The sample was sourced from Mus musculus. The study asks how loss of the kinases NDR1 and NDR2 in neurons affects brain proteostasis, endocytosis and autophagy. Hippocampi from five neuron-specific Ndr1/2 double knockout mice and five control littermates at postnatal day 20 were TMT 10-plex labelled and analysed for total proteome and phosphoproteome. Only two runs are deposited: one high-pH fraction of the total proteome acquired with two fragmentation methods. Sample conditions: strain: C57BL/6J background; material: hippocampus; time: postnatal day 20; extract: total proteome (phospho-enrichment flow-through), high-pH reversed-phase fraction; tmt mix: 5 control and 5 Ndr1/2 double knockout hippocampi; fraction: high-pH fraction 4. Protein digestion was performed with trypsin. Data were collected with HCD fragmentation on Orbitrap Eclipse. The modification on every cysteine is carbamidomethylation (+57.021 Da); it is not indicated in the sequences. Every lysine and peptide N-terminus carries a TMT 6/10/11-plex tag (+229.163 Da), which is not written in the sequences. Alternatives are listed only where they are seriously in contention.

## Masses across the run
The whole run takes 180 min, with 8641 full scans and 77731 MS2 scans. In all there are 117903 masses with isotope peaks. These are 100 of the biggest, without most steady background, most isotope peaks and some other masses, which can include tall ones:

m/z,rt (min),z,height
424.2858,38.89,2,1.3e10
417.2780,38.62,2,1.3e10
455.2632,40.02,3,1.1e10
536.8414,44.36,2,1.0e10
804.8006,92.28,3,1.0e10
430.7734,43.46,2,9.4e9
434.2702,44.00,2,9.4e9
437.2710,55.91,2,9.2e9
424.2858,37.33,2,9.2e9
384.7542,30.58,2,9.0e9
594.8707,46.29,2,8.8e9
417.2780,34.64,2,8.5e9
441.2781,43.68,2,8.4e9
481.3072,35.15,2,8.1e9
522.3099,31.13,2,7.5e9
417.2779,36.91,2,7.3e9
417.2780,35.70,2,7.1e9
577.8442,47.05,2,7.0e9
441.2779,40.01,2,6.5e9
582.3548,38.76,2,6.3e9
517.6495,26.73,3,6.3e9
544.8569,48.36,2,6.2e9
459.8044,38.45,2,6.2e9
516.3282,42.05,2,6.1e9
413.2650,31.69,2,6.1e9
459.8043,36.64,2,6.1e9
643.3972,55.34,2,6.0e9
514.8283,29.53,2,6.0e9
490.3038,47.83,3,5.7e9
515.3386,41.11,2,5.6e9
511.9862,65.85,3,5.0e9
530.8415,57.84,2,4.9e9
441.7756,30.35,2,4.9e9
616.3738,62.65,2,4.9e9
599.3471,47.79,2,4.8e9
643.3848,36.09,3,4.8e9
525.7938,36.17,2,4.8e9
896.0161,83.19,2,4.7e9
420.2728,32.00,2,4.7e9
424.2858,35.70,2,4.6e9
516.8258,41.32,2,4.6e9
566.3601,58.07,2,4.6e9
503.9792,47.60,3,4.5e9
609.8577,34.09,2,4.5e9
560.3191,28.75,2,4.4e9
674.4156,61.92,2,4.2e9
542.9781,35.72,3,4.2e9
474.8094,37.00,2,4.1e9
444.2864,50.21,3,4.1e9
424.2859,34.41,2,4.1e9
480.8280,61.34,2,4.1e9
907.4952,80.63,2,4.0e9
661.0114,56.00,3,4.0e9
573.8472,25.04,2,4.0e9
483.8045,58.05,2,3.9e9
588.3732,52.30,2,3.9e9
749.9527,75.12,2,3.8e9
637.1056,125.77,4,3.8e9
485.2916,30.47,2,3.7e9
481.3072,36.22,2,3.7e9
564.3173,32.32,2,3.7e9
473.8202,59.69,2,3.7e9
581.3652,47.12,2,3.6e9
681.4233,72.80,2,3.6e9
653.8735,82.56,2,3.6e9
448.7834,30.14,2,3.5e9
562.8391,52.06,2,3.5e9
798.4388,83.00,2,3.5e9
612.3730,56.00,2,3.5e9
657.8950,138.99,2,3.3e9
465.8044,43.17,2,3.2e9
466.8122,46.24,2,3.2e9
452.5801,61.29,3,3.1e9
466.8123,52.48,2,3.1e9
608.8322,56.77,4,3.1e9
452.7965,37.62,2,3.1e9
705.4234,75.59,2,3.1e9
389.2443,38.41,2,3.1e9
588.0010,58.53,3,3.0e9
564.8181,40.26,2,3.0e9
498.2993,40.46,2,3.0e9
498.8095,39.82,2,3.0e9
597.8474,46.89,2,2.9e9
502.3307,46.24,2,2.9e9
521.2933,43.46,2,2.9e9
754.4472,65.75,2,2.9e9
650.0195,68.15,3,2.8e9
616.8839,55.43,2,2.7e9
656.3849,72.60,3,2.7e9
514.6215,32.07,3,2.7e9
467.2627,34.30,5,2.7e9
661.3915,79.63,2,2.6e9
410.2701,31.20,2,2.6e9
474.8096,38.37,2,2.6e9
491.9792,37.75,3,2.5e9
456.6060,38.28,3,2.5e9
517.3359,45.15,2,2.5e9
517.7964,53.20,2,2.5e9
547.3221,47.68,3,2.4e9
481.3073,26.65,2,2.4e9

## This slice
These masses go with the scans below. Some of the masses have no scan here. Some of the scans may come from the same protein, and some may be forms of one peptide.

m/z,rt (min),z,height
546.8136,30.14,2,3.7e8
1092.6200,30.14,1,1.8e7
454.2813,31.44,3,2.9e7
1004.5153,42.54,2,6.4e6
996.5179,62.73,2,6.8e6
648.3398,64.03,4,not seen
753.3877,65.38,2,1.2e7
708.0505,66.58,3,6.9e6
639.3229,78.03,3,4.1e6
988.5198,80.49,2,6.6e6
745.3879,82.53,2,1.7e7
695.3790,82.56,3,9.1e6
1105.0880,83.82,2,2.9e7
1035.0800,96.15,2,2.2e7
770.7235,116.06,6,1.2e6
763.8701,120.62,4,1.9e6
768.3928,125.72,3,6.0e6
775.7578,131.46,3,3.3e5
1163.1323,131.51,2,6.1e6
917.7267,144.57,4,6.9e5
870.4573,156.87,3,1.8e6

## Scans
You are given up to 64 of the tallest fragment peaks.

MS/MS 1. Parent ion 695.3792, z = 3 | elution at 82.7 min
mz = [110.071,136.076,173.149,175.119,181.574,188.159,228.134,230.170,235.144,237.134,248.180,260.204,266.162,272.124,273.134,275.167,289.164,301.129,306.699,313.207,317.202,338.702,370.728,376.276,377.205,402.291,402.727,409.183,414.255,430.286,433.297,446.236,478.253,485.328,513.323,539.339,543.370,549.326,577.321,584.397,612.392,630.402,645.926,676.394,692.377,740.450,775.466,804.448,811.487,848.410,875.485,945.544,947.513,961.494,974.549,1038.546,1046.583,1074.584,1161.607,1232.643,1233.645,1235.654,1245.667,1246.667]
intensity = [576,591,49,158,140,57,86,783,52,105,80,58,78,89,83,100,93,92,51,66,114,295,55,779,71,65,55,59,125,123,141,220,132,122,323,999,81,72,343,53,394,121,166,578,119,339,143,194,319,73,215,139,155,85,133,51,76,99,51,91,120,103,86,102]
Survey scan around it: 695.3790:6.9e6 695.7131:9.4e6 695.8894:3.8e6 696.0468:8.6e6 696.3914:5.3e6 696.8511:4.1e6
Interpretation: M(ox)TVVQAYVGDVHYK
Chance of being right: 0.99
From: Plasma membrane calcium-transporting ATPase 2 (Atp2b2, Q9R0K7)
What each peak is: y1+ +K at 376.276, y2+ +Y at 539.339, y3++ +H at 338.702, y4+ +V at 775.466, y6+ +GD at 947.513, y7+ +V at 1046.583, b1+ +M(ox) at 377.205, b2+ +T at 478.253, b3+ +V at 577.321, b4+ +V at 676.394, b5+ +Q at 804.448, b6+ +A at 875.485, b7+ +Y at 1038.546, b2-CH4SO+ at 414.255, b3-CH4SO+ at 513.323, b4-CH4SO+ at 612.392, b5-CH4SO+ at 740.450, b6-CH4SO+ at 811.487, b7-CH4SO+ at 974.549, b10-CH4SO+ at 1245.667, a3+ at 549.326, int. VQ at 228.134, int. VH at 237.134, int. VGD at 272.124, int. HY-CO at 273.134, int. HY at 301.129, int. GDVH at 409.183, immonium H at 110.071, immonium Y at 136.076, whole tag at 230.170, b10-CH4SO+ iso1 at 1246.667

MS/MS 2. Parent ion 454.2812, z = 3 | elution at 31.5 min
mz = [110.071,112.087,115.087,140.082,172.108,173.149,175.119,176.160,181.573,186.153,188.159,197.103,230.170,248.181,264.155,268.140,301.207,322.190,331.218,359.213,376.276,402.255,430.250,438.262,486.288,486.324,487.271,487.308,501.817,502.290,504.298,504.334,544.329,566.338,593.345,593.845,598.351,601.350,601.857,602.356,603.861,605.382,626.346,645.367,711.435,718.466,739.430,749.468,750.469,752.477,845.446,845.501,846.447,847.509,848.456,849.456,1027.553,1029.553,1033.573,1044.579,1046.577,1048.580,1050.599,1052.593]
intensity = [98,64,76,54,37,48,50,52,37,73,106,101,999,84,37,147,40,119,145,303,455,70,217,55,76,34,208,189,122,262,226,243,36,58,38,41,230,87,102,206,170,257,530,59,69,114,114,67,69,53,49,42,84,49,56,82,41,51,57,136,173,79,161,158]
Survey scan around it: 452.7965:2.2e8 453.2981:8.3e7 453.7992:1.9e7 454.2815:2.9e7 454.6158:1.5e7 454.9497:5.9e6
Interpretation: EAGRLTQK
Chance of being right: 0.99
From: Plasma membrane calcium-transporting ATPase 2 (Atp2b2, Q9R0K7)
What each peak is: y1+ +K at 376.276, y2+ +Q at 504.334, y3+ +T at 605.382, y4+ +L at 718.466, y7++ +AGR at 501.817, b1+ +E at 359.213, b2+ +A at 430.250, b3+ +G at 487.271, b4++ +R at 322.190, y2-H2O+ at 486.324, y2-NH3+ at 487.308, b4-NH3+ at 626.346, b5-NH3+ at 739.430, a1+ at 331.218, a2+ at 402.255, immonium R-NH3 at 112.087, whole tag at 230.170

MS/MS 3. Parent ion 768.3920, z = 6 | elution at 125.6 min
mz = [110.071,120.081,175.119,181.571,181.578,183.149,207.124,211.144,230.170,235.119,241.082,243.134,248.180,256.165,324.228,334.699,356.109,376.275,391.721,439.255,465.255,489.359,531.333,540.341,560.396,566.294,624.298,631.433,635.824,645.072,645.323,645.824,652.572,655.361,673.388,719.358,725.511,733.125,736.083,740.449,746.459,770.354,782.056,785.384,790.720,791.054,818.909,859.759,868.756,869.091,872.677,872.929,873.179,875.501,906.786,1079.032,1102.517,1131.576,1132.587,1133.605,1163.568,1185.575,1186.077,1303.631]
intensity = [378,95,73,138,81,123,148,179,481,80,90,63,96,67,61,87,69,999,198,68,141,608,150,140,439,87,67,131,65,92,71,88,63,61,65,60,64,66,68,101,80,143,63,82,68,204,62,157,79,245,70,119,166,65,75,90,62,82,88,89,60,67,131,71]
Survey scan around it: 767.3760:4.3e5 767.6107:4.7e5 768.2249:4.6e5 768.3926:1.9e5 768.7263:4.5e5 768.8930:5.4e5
Interpretation: TSIHNFMAHPEFRIEDSQPHIPLIDDTDLEEDAALK at M+2
Chance of being right: 0.90
From: Plasma membrane calcium-transporting ATPase 2 (Atp2b2, Q9R0K7)
What each peak is: y1+ +K at 376.275, y2+ +L at 489.359, y3+ +A at 560.396, y4+ +A at 631.433, y5+ +D at 746.459, y6+ +E at 875.501, b3+ +TSI at 531.333, b4++ +H at 334.699, b5++ +N at 391.721, b6++ +F at 465.255, b8+ +MA at 1131.576, b8++ at 566.294, b18++ at 1185.575, b18+++ at 790.720, b20+++ +PH at 868.756, int. IP-CO at 183.149, int. HP-CO at 207.124, int. IP at 211.144, int. HP at 235.119, int. IE at 243.134, int. AAL at 256.165, int. IPL at 324.228, int. PLID at 439.255, immonium H at 110.071, immonium F at 120.081, whole tag at 230.170, b18+++ iso1 at 791.054, b20+++ iso1 at 869.091, b8+ iso1 at 1132.587, b18++ iso1 at 1186.077

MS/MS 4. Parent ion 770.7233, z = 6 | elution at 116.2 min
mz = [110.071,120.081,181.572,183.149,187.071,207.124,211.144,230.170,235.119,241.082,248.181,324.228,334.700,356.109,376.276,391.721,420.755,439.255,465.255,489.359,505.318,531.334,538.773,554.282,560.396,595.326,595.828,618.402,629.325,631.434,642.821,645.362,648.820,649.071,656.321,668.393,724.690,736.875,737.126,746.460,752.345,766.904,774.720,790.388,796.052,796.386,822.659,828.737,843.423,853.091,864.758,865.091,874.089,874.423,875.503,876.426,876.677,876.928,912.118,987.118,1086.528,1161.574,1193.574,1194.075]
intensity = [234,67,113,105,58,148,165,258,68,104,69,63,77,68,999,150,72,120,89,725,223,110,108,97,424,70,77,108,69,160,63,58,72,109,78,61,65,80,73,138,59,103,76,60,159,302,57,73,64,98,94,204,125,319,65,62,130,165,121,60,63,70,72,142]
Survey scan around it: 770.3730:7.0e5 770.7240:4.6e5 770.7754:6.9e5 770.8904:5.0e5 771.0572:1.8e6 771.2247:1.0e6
Interpretation: TSIHNFM(ox)AHPEFRIEDSQPHIPLIDDTDLEEDAALK
Chance of being right: 0.90
From: Plasma membrane calcium-transporting ATPase 2 (Atp2b2, Q9R0K7)
What each peak is: y1+ +K at 376.276, y2+ +L at 489.359, y3+ +A at 560.396, y4+ +A at 631.434, y5+ +D at 746.460, y6+ +E at 875.503, b3+ +TSI at 531.334, b4+ +H at 668.393, b4++ at 334.700, b5++ +N at 391.721, b6++ +F at 465.255, b7++ +M(ox) at 538.773, b9++ +AH at 642.821, b18++ at 1193.574, b18+++ at 796.052, b20+++ +PH at 874.089, int. IP-CO at 183.149, int. DA at 187.071, int. HP-CO at 207.124, int. IP at 211.144, int. HP at 235.119, int. IPL at 324.228, int. PLID at 439.255, int. PLIDD at 554.282, immonium H at 110.071, immonium F at 120.081, whole tag at 230.170, b18+++ iso1 at 796.386, b20+++ iso1 at 874.423, b18++ iso1 at 1194.075

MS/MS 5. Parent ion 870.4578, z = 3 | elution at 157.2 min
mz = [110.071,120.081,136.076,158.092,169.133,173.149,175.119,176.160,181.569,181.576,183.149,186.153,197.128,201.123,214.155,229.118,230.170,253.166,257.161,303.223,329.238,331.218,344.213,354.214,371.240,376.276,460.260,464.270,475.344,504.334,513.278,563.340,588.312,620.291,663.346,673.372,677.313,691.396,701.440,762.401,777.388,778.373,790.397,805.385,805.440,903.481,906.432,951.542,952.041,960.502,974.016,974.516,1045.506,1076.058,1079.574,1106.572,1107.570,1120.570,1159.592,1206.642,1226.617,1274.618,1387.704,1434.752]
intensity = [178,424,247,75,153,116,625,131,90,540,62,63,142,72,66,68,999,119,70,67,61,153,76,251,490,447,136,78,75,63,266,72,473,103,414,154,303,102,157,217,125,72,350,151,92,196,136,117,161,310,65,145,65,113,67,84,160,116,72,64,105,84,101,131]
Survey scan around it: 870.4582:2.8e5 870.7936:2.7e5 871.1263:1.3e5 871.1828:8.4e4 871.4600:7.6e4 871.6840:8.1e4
Interpretation: TECGLLGFVLDLRQDYEPVR
Chance of being right: 0.99
From: Plasma membrane calcium-transporting ATPase 2 (Atp2b2, Q9R0K7)
What each peak is: y1+ +R at 175.119, y3+ +PV at 371.240, y5+ +YE at 663.346, y6+ +D at 778.373, y7+ +Q at 906.432, y9++ +LR at 588.312, b1+ +T at 331.218, b2+ +E at 460.260, b3+ +C at 620.291, b4+ +G at 677.313, b5+ +L at 790.397, b6+ +L at 903.481, b7+ +G at 960.502, b8+ +F at 1107.570, b9+ +V at 1206.642, b11+ +LD at 1434.752, b15++ at 974.016, y1-NH3+ at 158.092, y2-NH3+ at 257.161, y3-NH3+ at 354.214, y8-NH3+ at 1045.506, b18-H2O++ at 1159.592, a1+ at 303.223, a5+ at 762.401, a8+ at 1079.574, int. PV-CO at 169.133, int. PV at 197.128, int. LD-CO at 201.123, int. LD at 229.118, int. DLRQ at 513.278, immonium F at 120.081, immonium Y at 136.076, whole tag at 230.170, b15++ iso1 at 974.516

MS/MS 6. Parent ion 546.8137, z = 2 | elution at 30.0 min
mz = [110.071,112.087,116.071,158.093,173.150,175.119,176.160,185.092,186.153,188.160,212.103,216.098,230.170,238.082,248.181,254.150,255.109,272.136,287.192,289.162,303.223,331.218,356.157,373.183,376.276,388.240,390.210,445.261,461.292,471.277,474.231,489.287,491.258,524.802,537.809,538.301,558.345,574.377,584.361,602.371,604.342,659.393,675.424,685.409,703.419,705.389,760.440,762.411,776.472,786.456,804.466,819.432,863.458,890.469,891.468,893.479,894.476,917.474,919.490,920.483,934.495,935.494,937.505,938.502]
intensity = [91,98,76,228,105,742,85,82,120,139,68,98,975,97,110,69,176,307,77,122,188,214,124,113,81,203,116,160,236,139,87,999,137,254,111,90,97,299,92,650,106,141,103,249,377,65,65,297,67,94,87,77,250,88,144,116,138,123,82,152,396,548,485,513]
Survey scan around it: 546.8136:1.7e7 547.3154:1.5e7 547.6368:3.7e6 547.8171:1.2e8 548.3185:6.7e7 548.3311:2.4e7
Interpretation: TGTLTTNR
Chance of being right: 0.99
From: Plasma membrane calcium-transporting ATPase 2 (Atp2b2, Q9R0K7)
What each peak is: y1+ +R at 175.119, y2+ +N at 289.162, y3+ +T at 390.210, y4+ +T at 491.258, y5+ +L at 604.342, y6+ +T at 705.389, y7+ +G at 762.411, b1+ +T at 331.218, b2+ +G at 388.240, b3+ +T at 489.287, b4+ +L at 602.371, b5+ +T at 703.419, b6+ +T at 804.466, y1-NH3+ at 158.093, y2-NH3+ at 272.136, y3-NH3+ at 373.183, y4-NH3+ at 474.231, b3-H2O+ at 471.277, b4-H2O+ at 584.361, b5-H2O+ at 685.409, b6-H2O+ at 786.456, a1+ at 303.223, a3+ at 461.292, a4+ at 574.377, a5+ at 675.424, a6+ at 776.472, parent-H2O++ at 537.809, parent-NH3++ at 538.301, int. TN at 216.098, immonium R-NH3 at 112.087, whole tag at 230.170

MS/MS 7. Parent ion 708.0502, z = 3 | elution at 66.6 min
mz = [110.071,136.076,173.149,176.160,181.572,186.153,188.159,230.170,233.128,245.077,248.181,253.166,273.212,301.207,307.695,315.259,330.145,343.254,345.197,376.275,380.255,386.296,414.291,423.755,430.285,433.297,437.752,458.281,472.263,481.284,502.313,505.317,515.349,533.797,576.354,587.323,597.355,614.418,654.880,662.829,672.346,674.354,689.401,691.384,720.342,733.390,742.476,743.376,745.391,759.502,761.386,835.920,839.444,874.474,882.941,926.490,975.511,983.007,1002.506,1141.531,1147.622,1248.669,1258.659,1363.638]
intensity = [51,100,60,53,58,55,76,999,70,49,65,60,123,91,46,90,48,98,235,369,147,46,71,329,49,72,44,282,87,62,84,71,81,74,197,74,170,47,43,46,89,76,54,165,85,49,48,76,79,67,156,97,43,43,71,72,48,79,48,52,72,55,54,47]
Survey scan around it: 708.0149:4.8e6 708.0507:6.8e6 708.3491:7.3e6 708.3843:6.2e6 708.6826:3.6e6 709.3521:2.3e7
Interpretation: IDESSLTGESDQVRK
Chance of being right: 0.99
From: Plasma membrane calcium-transporting ATPase 2 (Atp2b2, Q9R0K7)
What each peak is: y1+ +K at 376.275, y4+ +QVR at 759.502, y4++ at 380.255, y6++ +SD at 481.284, y8+ +GE at 1147.622, y9+ +T at 1248.669, b1+ +I at 343.254, b2+ +D at 458.281, b3+ +E at 587.323, b4+ +S at 674.354, b5+ +S at 761.386, b6+ +L at 874.474, b7+ +T at 975.511, b11+ at 1363.638, y2-NH3+ at 515.349, y3-NH3+ at 614.418, y4-NH3+ at 742.476, b5-H2O+ at 743.376, a1+ at 315.259, a2+ at 430.285, a5+ at 733.390, whole tag at 230.170

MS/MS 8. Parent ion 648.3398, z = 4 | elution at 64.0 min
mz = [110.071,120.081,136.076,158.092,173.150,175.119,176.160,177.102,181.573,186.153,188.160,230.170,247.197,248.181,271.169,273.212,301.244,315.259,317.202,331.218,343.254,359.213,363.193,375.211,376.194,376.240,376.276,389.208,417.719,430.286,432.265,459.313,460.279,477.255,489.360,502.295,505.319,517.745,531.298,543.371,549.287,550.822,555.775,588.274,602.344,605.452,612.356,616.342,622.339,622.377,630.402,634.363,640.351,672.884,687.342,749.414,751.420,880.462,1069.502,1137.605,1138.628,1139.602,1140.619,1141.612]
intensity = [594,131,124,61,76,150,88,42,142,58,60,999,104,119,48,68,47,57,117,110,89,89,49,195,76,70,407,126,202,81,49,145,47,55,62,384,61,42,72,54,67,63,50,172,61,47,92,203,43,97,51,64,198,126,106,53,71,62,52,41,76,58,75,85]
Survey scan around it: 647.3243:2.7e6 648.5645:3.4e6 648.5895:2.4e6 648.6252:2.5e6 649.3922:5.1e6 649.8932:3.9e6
Interpretation: SVDKDPMLLSGTHVM(ox)EGSGR
Chance of being right: 0.90
From: Plasma membrane calcium-transporting ATPase 2 (Atp2b2, Q9R0K7)
What each peak is: y1+ +R at 175.119, y4+ +GSG at 376.194, b1+ +S at 317.202, b3+ +VD at 531.298, b5++ +KD at 502.295, b6++ +P at 550.822, b7++ +M at 616.342, b8++ +L at 672.884, y1-NH3+ at 158.092, y6-CH4SO+ at 588.274, y7-CH4SO+ at 687.342, y11-CH4SO+ at 1069.502, immonium H at 110.071, whole tag at 230.170

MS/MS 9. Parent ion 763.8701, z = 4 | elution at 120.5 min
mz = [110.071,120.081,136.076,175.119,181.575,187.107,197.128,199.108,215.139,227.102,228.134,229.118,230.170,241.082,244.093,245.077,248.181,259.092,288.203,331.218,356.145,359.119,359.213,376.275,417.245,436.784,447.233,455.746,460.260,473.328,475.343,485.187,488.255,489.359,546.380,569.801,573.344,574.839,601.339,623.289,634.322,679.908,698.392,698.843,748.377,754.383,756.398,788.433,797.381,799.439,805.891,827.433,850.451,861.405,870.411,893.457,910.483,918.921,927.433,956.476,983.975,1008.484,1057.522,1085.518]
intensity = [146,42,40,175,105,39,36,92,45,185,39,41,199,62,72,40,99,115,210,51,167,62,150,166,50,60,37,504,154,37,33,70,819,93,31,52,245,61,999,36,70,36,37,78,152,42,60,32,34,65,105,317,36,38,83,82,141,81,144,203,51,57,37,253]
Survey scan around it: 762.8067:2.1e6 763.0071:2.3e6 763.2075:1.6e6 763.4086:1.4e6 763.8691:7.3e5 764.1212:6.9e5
Interpretation: EEIPEEELNEDVEEIDHAERELR at M+1
Chance of being right: 0.99
From: Plasma membrane calcium-transporting ATPase 2 (Atp2b2, Q9R0K7)
What each peak is: y1+ +R at 175.119, y2+ +L at 288.203, y3+ +E at 417.245, y4+ +R at 573.344, y7+ +HAE at 910.483, y7++ at 455.746, y9++ +ID at 569.801, y10++ +E at 634.322, y11++ +E at 698.843, y12++ +V at 748.377, y13++ +D at 805.891, y14++ +E at 870.411, y15++ +N at 927.433, y16++ +L at 983.975, b1+ +E at 359.213, b2+ +E at 488.255, b3+ +I at 601.339, b4+ +P at 698.392, b5+ +E at 827.433, b6+ +E at 956.476, b7+ +E at 1085.518, y6-NH3+ at 756.398, y7-NH3+ at 893.457, y7-NH3++ at 447.233, y8-NH3+ at 1008.484, y13-NH3++ at 797.381, y14-H2O++ at 861.405, y15-NH3++ at 918.921, a1+ at 331.218, a2+ at 460.260, a5+ at 799.439, a7+ at 1057.522, int. PE-CO at 199.108, int. PE at 227.102, int. LN at 228.134, int. VE at 229.118, int. EE-H2O at 241.082, int. NE at 244.093, int. ED at 245.077, int. EE at 259.092, int. PEE at 356.145, int. NED at 359.119, int. PEEE at 485.187, immonium H at 110.071, whole tag at 230.170

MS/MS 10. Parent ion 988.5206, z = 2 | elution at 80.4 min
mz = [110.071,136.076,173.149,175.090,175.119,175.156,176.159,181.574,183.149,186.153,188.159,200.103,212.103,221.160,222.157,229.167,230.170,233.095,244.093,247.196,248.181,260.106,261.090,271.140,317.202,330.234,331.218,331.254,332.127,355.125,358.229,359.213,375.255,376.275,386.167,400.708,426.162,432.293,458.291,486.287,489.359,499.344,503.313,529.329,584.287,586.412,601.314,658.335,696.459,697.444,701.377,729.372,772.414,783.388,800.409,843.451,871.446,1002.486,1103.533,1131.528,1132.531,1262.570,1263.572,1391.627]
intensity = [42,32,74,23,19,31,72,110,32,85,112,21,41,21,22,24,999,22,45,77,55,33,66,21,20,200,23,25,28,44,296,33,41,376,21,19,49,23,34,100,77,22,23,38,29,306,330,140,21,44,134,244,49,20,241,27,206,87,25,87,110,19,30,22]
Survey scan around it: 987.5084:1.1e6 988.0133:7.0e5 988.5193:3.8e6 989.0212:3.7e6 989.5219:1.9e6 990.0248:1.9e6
Interpretation: QQDGAAAMEMQPLK
Chance of being right: 0.99
From: Plasma membrane calcium-transporting ATPase 2 (Atp2b2, Q9R0K7)
What each peak is: y1+ +K at 376.275, y2+ +L at 489.359, y3+ +P at 586.412, b1+ +Q at 358.229, b2+ +Q at 486.287, b3+ +D at 601.314, b4+ +G at 658.335, b5+ +A at 729.372, b6+ +A at 800.409, b7+ +A at 871.446, b8+ +M at 1002.486, b9+ +E at 1131.528, b10+ +M at 1262.570, y4-H2O+ at 696.459, y4-NH3+ at 697.444, b3-NH3+ at 584.287, b6-NH3+ at 783.388, a1+ at 330.234, a2+ at 458.291, a5+ at 701.377, a6+ at 772.414, a7+ at 843.451, a9+ at 1103.533, int. GAA at 200.103, int. ME-CO at 233.095, int. QD at 244.093, int. MQ at 260.106, int. ME at 261.090, int. GAAA at 271.140, int. AME at 332.127, whole tag at 230.170, b9+ iso1 at 1132.531

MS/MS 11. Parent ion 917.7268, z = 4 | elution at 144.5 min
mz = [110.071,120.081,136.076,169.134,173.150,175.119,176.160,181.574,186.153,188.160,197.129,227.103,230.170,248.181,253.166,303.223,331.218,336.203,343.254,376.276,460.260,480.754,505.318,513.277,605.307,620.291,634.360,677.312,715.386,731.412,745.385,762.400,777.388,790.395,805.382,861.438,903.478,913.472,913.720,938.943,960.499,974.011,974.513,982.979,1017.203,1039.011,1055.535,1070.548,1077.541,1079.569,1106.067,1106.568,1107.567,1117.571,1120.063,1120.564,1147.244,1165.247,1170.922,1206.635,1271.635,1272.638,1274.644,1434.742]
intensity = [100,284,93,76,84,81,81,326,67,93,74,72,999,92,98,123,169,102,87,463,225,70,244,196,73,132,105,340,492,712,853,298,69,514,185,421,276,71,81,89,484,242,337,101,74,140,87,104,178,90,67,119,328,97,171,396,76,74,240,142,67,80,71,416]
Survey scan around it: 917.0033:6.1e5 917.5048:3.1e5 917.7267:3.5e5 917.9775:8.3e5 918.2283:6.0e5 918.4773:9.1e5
Compared with scan 5, this peptide measures about 1058.53 Da heavier. Shared peaks include that scan's b4+, b5+, b6+, b7+, b8+, b9+, b11+ and b15++. Shifted by that mass, divided by the ion's charge: scan 5's y9++ to 1117.571 (y16++ here).
Interpretation: TECGLLGFVLDLRQDYEPVRSQMPEEK
Chance of being right: 0.99
From: Plasma membrane calcium-transporting ATPase 2 (Atp2b2, Q9R0K7)
What each peak is: y1+ +K at 376.276, y2+ +E at 505.318, y3+ +E at 634.360, y4+ +P at 731.412, y7+ +SQM at 1077.541, y10++ +PVR at 715.386, y12++ +YE at 861.438, y14++ +QD at 982.979, y16++ +LR at 1117.571, y16+++ at 745.385, b1+ +T at 331.218, b2+ +E at 460.260, b3+ +C at 620.291, b4+ +G at 677.312, b5+ +L at 790.395, b6+ +L at 903.478, b7+ +G at 960.499, b8+ +F at 1107.567, b9+ +V at 1206.635, b11+ +LD at 1434.742, b15++ at 974.011, b16++ +Y at 1055.535, b17++ +E at 1120.063, y19-NH3++ at 1272.638, a1+ at 303.223, a5+ at 762.400, a8+ at 1079.569, parent-NH3++++ at 913.472, int. PV-CO at 169.134, int. PV at 197.129, int. EP at 227.103, int. DLRQ at 513.277, immonium F at 120.081, immonium Y at 136.076, whole tag at 230.170, parent-NH3++++ iso1 at 913.720, b15++ iso1 at 974.513, b17++ iso1 at 1120.564

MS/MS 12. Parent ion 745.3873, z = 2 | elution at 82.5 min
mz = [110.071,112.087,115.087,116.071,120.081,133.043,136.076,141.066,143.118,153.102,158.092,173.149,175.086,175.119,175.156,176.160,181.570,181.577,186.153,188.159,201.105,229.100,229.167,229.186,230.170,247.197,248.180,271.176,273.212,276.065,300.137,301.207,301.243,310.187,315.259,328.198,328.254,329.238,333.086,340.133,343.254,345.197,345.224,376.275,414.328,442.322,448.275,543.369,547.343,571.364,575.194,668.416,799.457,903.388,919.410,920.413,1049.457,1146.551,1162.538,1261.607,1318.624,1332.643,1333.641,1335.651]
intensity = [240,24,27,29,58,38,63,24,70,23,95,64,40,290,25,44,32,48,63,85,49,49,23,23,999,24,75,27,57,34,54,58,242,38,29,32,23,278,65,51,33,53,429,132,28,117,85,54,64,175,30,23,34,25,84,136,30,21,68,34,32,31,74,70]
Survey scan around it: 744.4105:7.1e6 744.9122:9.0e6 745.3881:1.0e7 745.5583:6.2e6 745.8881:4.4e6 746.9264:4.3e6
Interpretation: VIEPMACDGLR
Chance of being right: 0.99
From: Plasma membrane calcium-transporting ATPase 2 (Atp2b2, Q9R0K7)
What each peak is: y1+ +R at 175.119, y3+ +GL at 345.224, y8+ at 919.410, b1+ +V at 329.238, b2+ +I at 442.322, b3+ +E at 571.364, b4+ +P at 668.416, b5+ +M at 799.457, y1-NH3+ at 158.092, y2-NH3+ at 271.176, y3-NH3+ at 328.198, a1+ at 301.243, a2+ at 414.328, a3+ at 543.369, int. PMA at 300.137, int. CDG at 333.086, int. PMACD at 575.194, immonium R-NH3 at 112.087, immonium C(cam) at 133.043, whole tag at 230.170

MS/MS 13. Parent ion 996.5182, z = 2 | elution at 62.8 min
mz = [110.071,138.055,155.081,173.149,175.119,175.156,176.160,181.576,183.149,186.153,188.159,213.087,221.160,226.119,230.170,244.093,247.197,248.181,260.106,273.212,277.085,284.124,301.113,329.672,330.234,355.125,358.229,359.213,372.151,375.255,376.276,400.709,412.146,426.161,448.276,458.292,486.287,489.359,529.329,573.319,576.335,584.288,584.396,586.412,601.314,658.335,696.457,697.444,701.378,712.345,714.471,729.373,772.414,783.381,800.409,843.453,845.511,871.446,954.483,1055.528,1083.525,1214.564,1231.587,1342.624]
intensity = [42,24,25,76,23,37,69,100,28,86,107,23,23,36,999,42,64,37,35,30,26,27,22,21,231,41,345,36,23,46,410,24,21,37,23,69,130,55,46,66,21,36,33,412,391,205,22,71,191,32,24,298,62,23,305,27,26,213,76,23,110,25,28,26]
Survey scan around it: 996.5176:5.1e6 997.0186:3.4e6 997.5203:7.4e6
Relative to scan 10, this peptide measures about 16.00 Da heavier. The peaks in common include that scan's b3+, b4+, b5+, b6+, b7+, y1+, y2+ and y3+.
Interpretation: QQDGAAAM(ox)EMQPLK
Chance of being right: 0.98
From: Plasma membrane calcium-transporting ATPase 2 (Atp2b2, Q9R0K7)
What each peak is: y1+ +K at 376.276, y2+ +L at 489.359, y3+ +P at 586.412, y4+ +Q at 714.471, y5+ +M at 845.511, b1+ +Q at 358.229, b2+ +Q at 486.287, b3+ +D at 601.314, b4+ +G at 658.335, b5+ +A at 729.373, b6+ +A at 800.409, b7+ +A at 871.446, y4-H2O+ at 696.457, y4-NH3+ at 697.444, b3-NH3+ at 584.288, b5-NH3+ at 712.345, b6-NH3+ at 783.381, b8-CH4SO+ at 954.483, b9-CH4SO+ at 1083.525, b10-CH4SO+ at 1214.564, b11-CH4SO+ at 1342.624, a1+ at 330.234, a2+ at 458.292, a3+ at 573.319, a5+ at 701.378, a6+ at 772.414, a7+ at 843.453, int. QP at 226.119, int. QD at 244.093, int. MQ at 260.106, int. M(ox)E at 277.085, int. QDG at 301.113, int. QDGA at 372.151, whole tag at 230.170

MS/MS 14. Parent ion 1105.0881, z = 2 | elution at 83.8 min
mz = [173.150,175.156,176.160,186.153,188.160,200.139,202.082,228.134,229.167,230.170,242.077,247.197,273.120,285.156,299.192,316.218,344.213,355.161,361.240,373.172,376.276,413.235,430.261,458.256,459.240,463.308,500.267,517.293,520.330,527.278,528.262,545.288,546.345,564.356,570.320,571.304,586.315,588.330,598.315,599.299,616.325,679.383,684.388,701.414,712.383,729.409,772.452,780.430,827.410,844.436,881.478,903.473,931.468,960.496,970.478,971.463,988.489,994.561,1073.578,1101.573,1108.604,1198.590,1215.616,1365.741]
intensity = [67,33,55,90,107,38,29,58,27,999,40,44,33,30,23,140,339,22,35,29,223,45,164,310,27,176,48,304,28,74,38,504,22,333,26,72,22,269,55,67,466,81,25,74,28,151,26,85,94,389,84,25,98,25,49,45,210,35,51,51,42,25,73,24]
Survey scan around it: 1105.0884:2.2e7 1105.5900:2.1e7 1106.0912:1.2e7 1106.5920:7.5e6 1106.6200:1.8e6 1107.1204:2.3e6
Interpretation: NNSAIDSGINLTTDTSK
Chance of being right: 0.99
From: Plasma membrane calcium-transporting ATPase 2 (Atp2b2, Q9R0K7)
What each peak is: y1+ +K at 376.276, y2+ +S at 463.308, y3+ +T at 564.356, y4+ +D at 679.383, y5+ +T at 780.430, y6+ +T at 881.478, y7+ +L at 994.561, y8+ +N at 1108.604, y11+ +SGI at 1365.741, b1+ +N at 344.213, b2+ +N at 458.256, b3+ +S at 545.288, b4+ +A at 616.325, b5+ +I at 729.409, b6+ +D at 844.436, b7+ +S at 931.468, b8+ +G at 988.489, b9+ +I at 1101.573, b10+ +N at 1215.616, y3-H2O+ at 546.345, b3-H2O+ at 527.278, b3-NH3+ at 528.262, b4-H2O+ at 598.315, b4-NH3+ at 599.299, b5-NH3+ at 712.383, b6-NH3+ at 827.410, b8-H2O+ at 970.478, b8-NH3+ at 971.463, b10-NH3+ at 1198.590, a1+ at 316.218, a2+ at 430.261, a3+ at 517.293, a4+ at 588.330, a5+ at 701.414, a7+ at 903.473, a8+ at 960.496, a9+ at 1073.578, int. IN-CO at 200.139, int. NS at 202.082, int. IN at 228.134, int. NSA at 273.120, int. GIN at 285.156, int. IDSG at 373.172, whole tag at 230.170

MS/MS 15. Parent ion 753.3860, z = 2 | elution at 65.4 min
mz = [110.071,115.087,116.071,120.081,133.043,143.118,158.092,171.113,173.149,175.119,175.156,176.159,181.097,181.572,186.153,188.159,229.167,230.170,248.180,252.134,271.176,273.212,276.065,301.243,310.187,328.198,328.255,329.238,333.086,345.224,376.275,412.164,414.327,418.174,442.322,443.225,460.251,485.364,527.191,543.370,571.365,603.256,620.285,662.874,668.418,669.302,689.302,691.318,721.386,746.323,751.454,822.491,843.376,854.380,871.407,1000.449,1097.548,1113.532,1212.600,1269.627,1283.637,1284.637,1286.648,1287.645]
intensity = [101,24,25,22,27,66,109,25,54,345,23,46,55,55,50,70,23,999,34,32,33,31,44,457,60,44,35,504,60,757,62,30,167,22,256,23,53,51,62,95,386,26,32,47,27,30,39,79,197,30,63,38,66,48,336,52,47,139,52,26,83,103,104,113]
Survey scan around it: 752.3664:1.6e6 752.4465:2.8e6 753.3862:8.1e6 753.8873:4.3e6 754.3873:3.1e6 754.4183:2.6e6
Against scan 12, the neutral mass is about 16.00 Da heavier. Recurring here: scan 12's b1+, b2+, b3+, b4+, y1+ and y3+.
Interpretation: VIEPM(ox)ACDGLR
Chance of being right: 0.99
From: Plasma membrane calcium-transporting ATPase 2 (Atp2b2, Q9R0K7)
What each peak is: y1+ +R at 175.119, y3+ +GL at 345.224, y4+ +D at 460.251, y5+ +C at 620.285, y6+ +A at 691.318, b1+ +V at 329.238, b2+ +I at 442.322, b3+ +E at 571.365, b4+ +P at 668.418, y1-NH3+ at 158.092, y2-NH3+ at 271.176, y3-NH3+ at 328.198, y4-NH3+ at 443.225, y5-NH3+ at 603.256, y8-CH4SO+ at 871.407, y9-CH4SO+ at 1000.449, y10-CH4SO+ at 1113.532, b5-CH4SO+ at 751.454, b6-CH4SO+ at 822.491, b8-CH4SO+ at 1097.548, a1+ at 301.243, a2+ at 414.327, a3+ at 543.370, parent-CH4SO++ at 721.386, int. GL-CO at 143.118, int. GL at 171.113, int. CD at 276.065, int. CDG at 333.086, immonium C(cam) at 133.043, whole tag at 230.170

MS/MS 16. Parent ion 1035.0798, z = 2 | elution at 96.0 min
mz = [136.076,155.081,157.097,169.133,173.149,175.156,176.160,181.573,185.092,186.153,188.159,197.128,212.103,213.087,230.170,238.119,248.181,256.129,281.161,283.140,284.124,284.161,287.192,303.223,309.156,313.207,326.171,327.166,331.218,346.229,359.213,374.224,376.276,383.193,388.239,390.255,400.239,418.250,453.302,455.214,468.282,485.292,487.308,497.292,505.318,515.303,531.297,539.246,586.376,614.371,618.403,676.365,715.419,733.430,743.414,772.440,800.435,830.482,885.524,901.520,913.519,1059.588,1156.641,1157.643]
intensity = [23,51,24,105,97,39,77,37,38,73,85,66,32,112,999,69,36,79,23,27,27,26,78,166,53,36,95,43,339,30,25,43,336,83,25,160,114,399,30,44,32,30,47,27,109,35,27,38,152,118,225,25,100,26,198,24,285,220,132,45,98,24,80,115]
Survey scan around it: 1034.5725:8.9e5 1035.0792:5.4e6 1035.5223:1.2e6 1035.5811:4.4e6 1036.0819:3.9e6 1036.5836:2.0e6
Interpretation: TSPVEGLPGTAPDLEK
Chance of being right: 0.99
From: Plasma membrane calcium-transporting ATPase 2 (Atp2b2, Q9R0K7)
What each peak is: y1+ +K at 376.276, y2+ +E at 505.318, y3+ +L at 618.403, y4+ +D at 733.430, y5+ +P at 830.482, y6+ +A at 901.520, y8+ +GT at 1059.588, y9+ +P at 1156.641, b1+ +T at 331.218, b2+ +S at 418.250, b3+ +P at 515.303, b4+ +V at 614.371, b5+ +E at 743.414, b6+ +G at 800.435, b7+ +L at 913.519, y4-H2O+ at 715.419, b2-H2O+ at 400.239, b3-H2O+ at 497.292, a1+ at 303.223, a2+ at 390.255, a3+ at 487.308, a4+ at 586.376, a6+ at 772.440, a7+ at 885.524, int. PG at 155.081, int. SP-CO at 157.097, int. PV-CO at 169.133, int. SP at 185.092, int. PV at 197.128, int. PD at 213.087, int. PGT-H2O at 238.119, int. PGT at 256.129, int. APD at 284.124, int. SPV at 284.161, int. PVE at 326.171, int. PGTA at 327.166, int. PVEG at 383.193, int. PDLE at 455.214, int. PGTAPD at 539.246, whole tag at 230.170

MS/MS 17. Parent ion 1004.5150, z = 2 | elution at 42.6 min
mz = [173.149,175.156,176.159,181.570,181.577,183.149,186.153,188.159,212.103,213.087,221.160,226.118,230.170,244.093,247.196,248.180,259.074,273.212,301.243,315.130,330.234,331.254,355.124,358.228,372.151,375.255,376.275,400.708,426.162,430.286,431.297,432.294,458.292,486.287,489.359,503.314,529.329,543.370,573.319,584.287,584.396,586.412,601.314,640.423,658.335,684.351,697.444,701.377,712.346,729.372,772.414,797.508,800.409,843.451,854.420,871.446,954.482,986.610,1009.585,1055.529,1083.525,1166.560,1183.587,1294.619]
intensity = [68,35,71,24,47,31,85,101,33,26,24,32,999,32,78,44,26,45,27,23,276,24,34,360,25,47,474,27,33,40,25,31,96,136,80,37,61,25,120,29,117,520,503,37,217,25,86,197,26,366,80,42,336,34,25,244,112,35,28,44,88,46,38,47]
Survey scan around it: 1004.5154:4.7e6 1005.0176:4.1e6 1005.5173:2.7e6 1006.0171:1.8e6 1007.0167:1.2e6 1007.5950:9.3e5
Relative to scan 13, the neutral mass is about 15.99 Da heavier. Recurring here: scan 13's b3+, b4+, b5+, b6+, b7+, y1+, y2+ and y3+.
Interpretation: QQDGAAAM(ox)EM(ox)QPLK
Chance of being right: 0.99
From: Plasma membrane calcium-transporting ATPase 2 (Atp2b2, Q9R0K7)
What each peak is: y1+ +K at 376.275, y2+ +L at 489.359, y3+ +P at 586.412, b1+ +Q at 358.228, b2+ +Q at 486.287, b3+ +D at 601.314, b4+ +G at 658.335, b5+ +A at 729.372, b6+ +A at 800.409, b7+ +A at 871.446, y4-NH3+ at 697.444, y5-CH4SO+ at 797.508, b3-NH3+ at 584.287, b5-NH3+ at 712.346, b7-NH3+ at 854.420, b8-CH4SO+ at 954.482, b9-CH4SO+ at 1083.525, a1+ at 330.234, a2+ at 458.292, a3+ at 573.319, a5+ at 701.377, a6+ at 772.414, a7+ at 843.451, int. QP at 226.118, int. QD at 244.093, int. DGAA at 315.130, int. QDGA at 372.151, whole tag at 230.170

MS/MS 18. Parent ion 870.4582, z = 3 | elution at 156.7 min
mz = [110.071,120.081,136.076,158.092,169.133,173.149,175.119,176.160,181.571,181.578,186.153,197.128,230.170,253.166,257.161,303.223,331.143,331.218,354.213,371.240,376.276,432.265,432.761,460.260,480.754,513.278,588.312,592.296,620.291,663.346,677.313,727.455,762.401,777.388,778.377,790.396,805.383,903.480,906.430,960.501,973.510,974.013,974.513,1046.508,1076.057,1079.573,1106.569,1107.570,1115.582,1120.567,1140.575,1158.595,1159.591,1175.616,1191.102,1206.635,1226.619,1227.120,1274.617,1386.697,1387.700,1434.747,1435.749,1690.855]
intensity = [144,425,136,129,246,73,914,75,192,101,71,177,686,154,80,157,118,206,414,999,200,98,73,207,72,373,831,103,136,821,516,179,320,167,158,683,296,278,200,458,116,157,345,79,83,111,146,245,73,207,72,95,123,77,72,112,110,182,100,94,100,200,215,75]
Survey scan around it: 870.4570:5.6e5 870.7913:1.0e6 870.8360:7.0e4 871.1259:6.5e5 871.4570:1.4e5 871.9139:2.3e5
Same precursor as scan 5. The peaks in common include that scan's b11+, b15++, y1+, y3+, y5+, y6+, y7+ and y9++.
Interpretation: TECGLLGFVLDLRQDYEPVR
Chance of being right: 0.99
From: Plasma membrane calcium-transporting ATPase 2 (Atp2b2, Q9R0K7)
What each peak is: y1+ +R at 175.119, y3+ +PV at 371.240, y5+ +YE at 663.346, y6+ +D at 778.377, y7+ +Q at 906.430, y9+ +LR at 1175.616, y9++ at 588.312, b1+ +T at 331.218, b2+ +E at 460.260, b3+ +C at 620.291, b4+ +G at 677.313, b5+ +L at 790.396, b6+ +L at 903.480, b7+ +G at 960.501, b8+ +F at 1107.570, b9+ +V at 1206.635, b11+ +LD at 1434.747, b15++ at 974.013, y1-NH3+ at 158.092, y2-NH3+ at 257.161, y3-NH3+ at 354.213, y9-NH3+ at 1158.595, y11-NH3+ at 1386.697, b18-H2O++ at 1159.591, a1+ at 303.223, a2+ at 432.265, a3+ at 592.296, a5+ at 762.401, a8+ at 1079.573, int. PV-CO at 169.133, int. PV at 197.128, int. CGL at 331.143, int. DLRQ at 513.278, immonium F at 120.081, immonium Y at 136.076, whole tag at 230.170, b15++ iso1 at 974.513, y11-NH3+ iso1 at 1387.700, b11+ iso1 at 1435.749

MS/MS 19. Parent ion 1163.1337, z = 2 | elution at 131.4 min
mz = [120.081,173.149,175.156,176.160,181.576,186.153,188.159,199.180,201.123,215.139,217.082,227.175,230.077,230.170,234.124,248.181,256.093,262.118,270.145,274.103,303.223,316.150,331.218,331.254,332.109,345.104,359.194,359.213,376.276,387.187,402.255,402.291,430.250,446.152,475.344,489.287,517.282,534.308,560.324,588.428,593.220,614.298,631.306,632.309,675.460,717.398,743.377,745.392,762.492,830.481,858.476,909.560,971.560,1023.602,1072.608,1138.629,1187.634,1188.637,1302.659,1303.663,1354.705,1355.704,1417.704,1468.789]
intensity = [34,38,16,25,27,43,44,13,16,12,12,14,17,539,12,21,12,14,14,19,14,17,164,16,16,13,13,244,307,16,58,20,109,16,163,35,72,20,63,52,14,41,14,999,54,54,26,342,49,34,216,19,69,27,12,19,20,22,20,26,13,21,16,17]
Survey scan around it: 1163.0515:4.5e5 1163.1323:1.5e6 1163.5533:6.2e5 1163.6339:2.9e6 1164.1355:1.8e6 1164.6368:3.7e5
Interpretation: EASDIILTDDNFSSIVK
Chance of being right: 0.99
From: Plasma membrane calcium-transporting ATPase 2 (Atp2b2, Q9R0K7)
What each peak is: y1+ +K at 376.276, y2+ +V at 475.344, y3+ +I at 588.428, y4+ +S at 675.460, y5+ +S at 762.492, y6+ +F at 909.560, y7+ +N at 1023.602, y8+ +D at 1138.629, y10+ +TD at 1354.705, b1+ +E at 359.213, b2+ +A at 430.250, b3+ +S at 517.282, b4+ +D at 632.309, b5+ +I at 745.392, b6+ +I at 858.476, b7+ +L at 971.560, b8+ +T at 1072.608, b9+ +D at 1187.634, b10+ +D at 1302.659, b4-H2O+ at 614.298, a1+ at 331.218, a2+ at 402.255, a3+ at 489.287, a5+ at 717.398, a6+ at 830.481, int. II-CO at 199.180, int. SI at 201.123, int. LT at 215.139, int. TD at 217.082, int. II at 227.175, int. DN at 230.077, int. NF-CO at 234.124, int. ASD-H2O at 256.093, int. NF at 262.118, int. ASD at 274.103, int. SDI at 316.150, int. TDD at 332.109, int. DDN at 345.104, int. ASDI at 387.187, int. TDDN at 446.152, immonium F at 120.081, whole tag at 230.170, b9+ iso1 at 1188.637, b10+ iso1 at 1303.663, y10+ iso1 at 1355.704

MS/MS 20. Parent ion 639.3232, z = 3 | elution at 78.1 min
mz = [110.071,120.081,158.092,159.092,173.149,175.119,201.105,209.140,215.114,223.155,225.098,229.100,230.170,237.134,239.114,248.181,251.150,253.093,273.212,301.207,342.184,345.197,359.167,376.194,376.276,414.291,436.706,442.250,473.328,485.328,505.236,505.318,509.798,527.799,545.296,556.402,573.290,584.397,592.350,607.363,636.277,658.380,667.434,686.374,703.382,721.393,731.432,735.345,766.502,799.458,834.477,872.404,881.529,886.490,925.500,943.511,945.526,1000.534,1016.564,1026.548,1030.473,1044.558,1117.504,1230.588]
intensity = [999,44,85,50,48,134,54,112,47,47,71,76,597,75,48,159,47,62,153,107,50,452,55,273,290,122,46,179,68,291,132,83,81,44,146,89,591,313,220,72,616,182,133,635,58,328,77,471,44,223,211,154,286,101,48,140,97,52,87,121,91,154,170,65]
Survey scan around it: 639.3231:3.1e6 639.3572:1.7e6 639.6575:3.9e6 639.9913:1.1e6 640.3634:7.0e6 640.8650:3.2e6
Interpretation: DPMLLSGTHVMEGSGR
Chance of being right: 0.99
From: Plasma membrane calcium-transporting ATPase 2 (Atp2b2, Q9R0K7) (or a close relative)
What each peak is: y1+ +R at 175.119, y4+ +GSG at 376.194, y5+ +E at 505.236, y6+ +M at 636.277, y7+ +V at 735.345, y8+ +H at 872.404, y8++ at 436.706, y10+ +GT at 1030.473, y11+ +S at 1117.504, y12+ +L at 1230.588, b1+ +D at 345.197, b2+ +P at 442.250, b3+ +M at 573.290, b4+ +L at 686.374, b5+ +L at 799.458, b6+ +S at 886.490, b7+ +G at 943.511, b8+ +T at 1044.558, y1-NH3+ at 158.092, y2-NH3+ at 215.114, y4-NH3+ at 359.167, b7-H2O+ at 925.500, b8-H2O+ at 1026.548, a3+ at 545.296, a4+ at 658.380, a8+ at 1016.564, int. PM-CO at 201.105, int. HV-CO at 209.140, int. PM at 229.100, int. HV at 237.134, int. TH at 239.114, int. PML at 342.184, immonium H at 110.071, whole tag at 230.170

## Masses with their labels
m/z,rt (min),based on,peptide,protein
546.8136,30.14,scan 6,TGTLTTNR,Atp2b2
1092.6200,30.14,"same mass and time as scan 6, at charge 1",TGTLTTNR,Atp2b2
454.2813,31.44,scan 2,EAGRLTQK,Atp2b2
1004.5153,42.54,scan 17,QQDGAAAM(ox)EM(ox)QPLK,Atp2b2
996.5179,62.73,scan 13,QQDGAAAM(ox)EMQPLK,Atp2b2
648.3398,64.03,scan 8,SVDKDPMLLSGTHVM(ox)EGSGR,Atp2b2
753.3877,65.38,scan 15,VIEPM(ox)ACDGLR,Atp2b2
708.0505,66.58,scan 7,IDESSLTGESDQVRK,Atp2b2
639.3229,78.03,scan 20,DPMLLSGTHVMEGSGR,Atp2b2 (or a close relative)
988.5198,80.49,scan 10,QQDGAAAMEMQPLK,Atp2b2
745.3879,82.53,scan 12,VIEPMACDGLR,Atp2b2
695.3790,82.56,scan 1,M(ox)TVVQAYVGDVHYK,Atp2b2
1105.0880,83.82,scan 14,NNSAIDSGINLTTDTSK,Atp2b2
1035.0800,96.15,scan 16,TSPVEGLPGTAPDLEK,Atp2b2
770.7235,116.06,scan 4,TSIHNFM(ox)AHPEFRIEDSQPHIPLIDDTDLEEDAALK,Atp2b2
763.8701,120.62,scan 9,EEIPEEELNEDVEEIDHAERELR at M+1,Atp2b2
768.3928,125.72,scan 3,TSIHNFMAHPEFRIEDSQPHIPLIDDTDLEEDAALK at M+2,Atp2b2
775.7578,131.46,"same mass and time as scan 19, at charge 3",EASDIILTDDNFSSIVK,Atp2b2
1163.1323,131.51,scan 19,EASDIILTDDNFSSIVK,Atp2b2
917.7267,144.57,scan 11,TECGLLGFVLDLRQDYEPVRSQMPEEK,Atp2b2
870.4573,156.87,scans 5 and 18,TECGLLGFVLDLRQDYEPVR,Atp2b2

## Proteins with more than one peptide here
- Scans 1, 2, 3, 4, 5, 6, 7, 8, 9, 10, 11, 12, 13, 14, 15, 16, 17, 18, 19 and 20: 15 peptides of Plasma membrane calcium-transporting ATPase 2 (Atp2b2, Q9R0K7). These scans cover residues 62-77, 236-270, 305-318, 456-477, 524-550, 615-625, 802-818, 1049-1079, 1117-1152 and 1164-1180 of its 1198 residues. 1 of the peptides could also come from a close relative.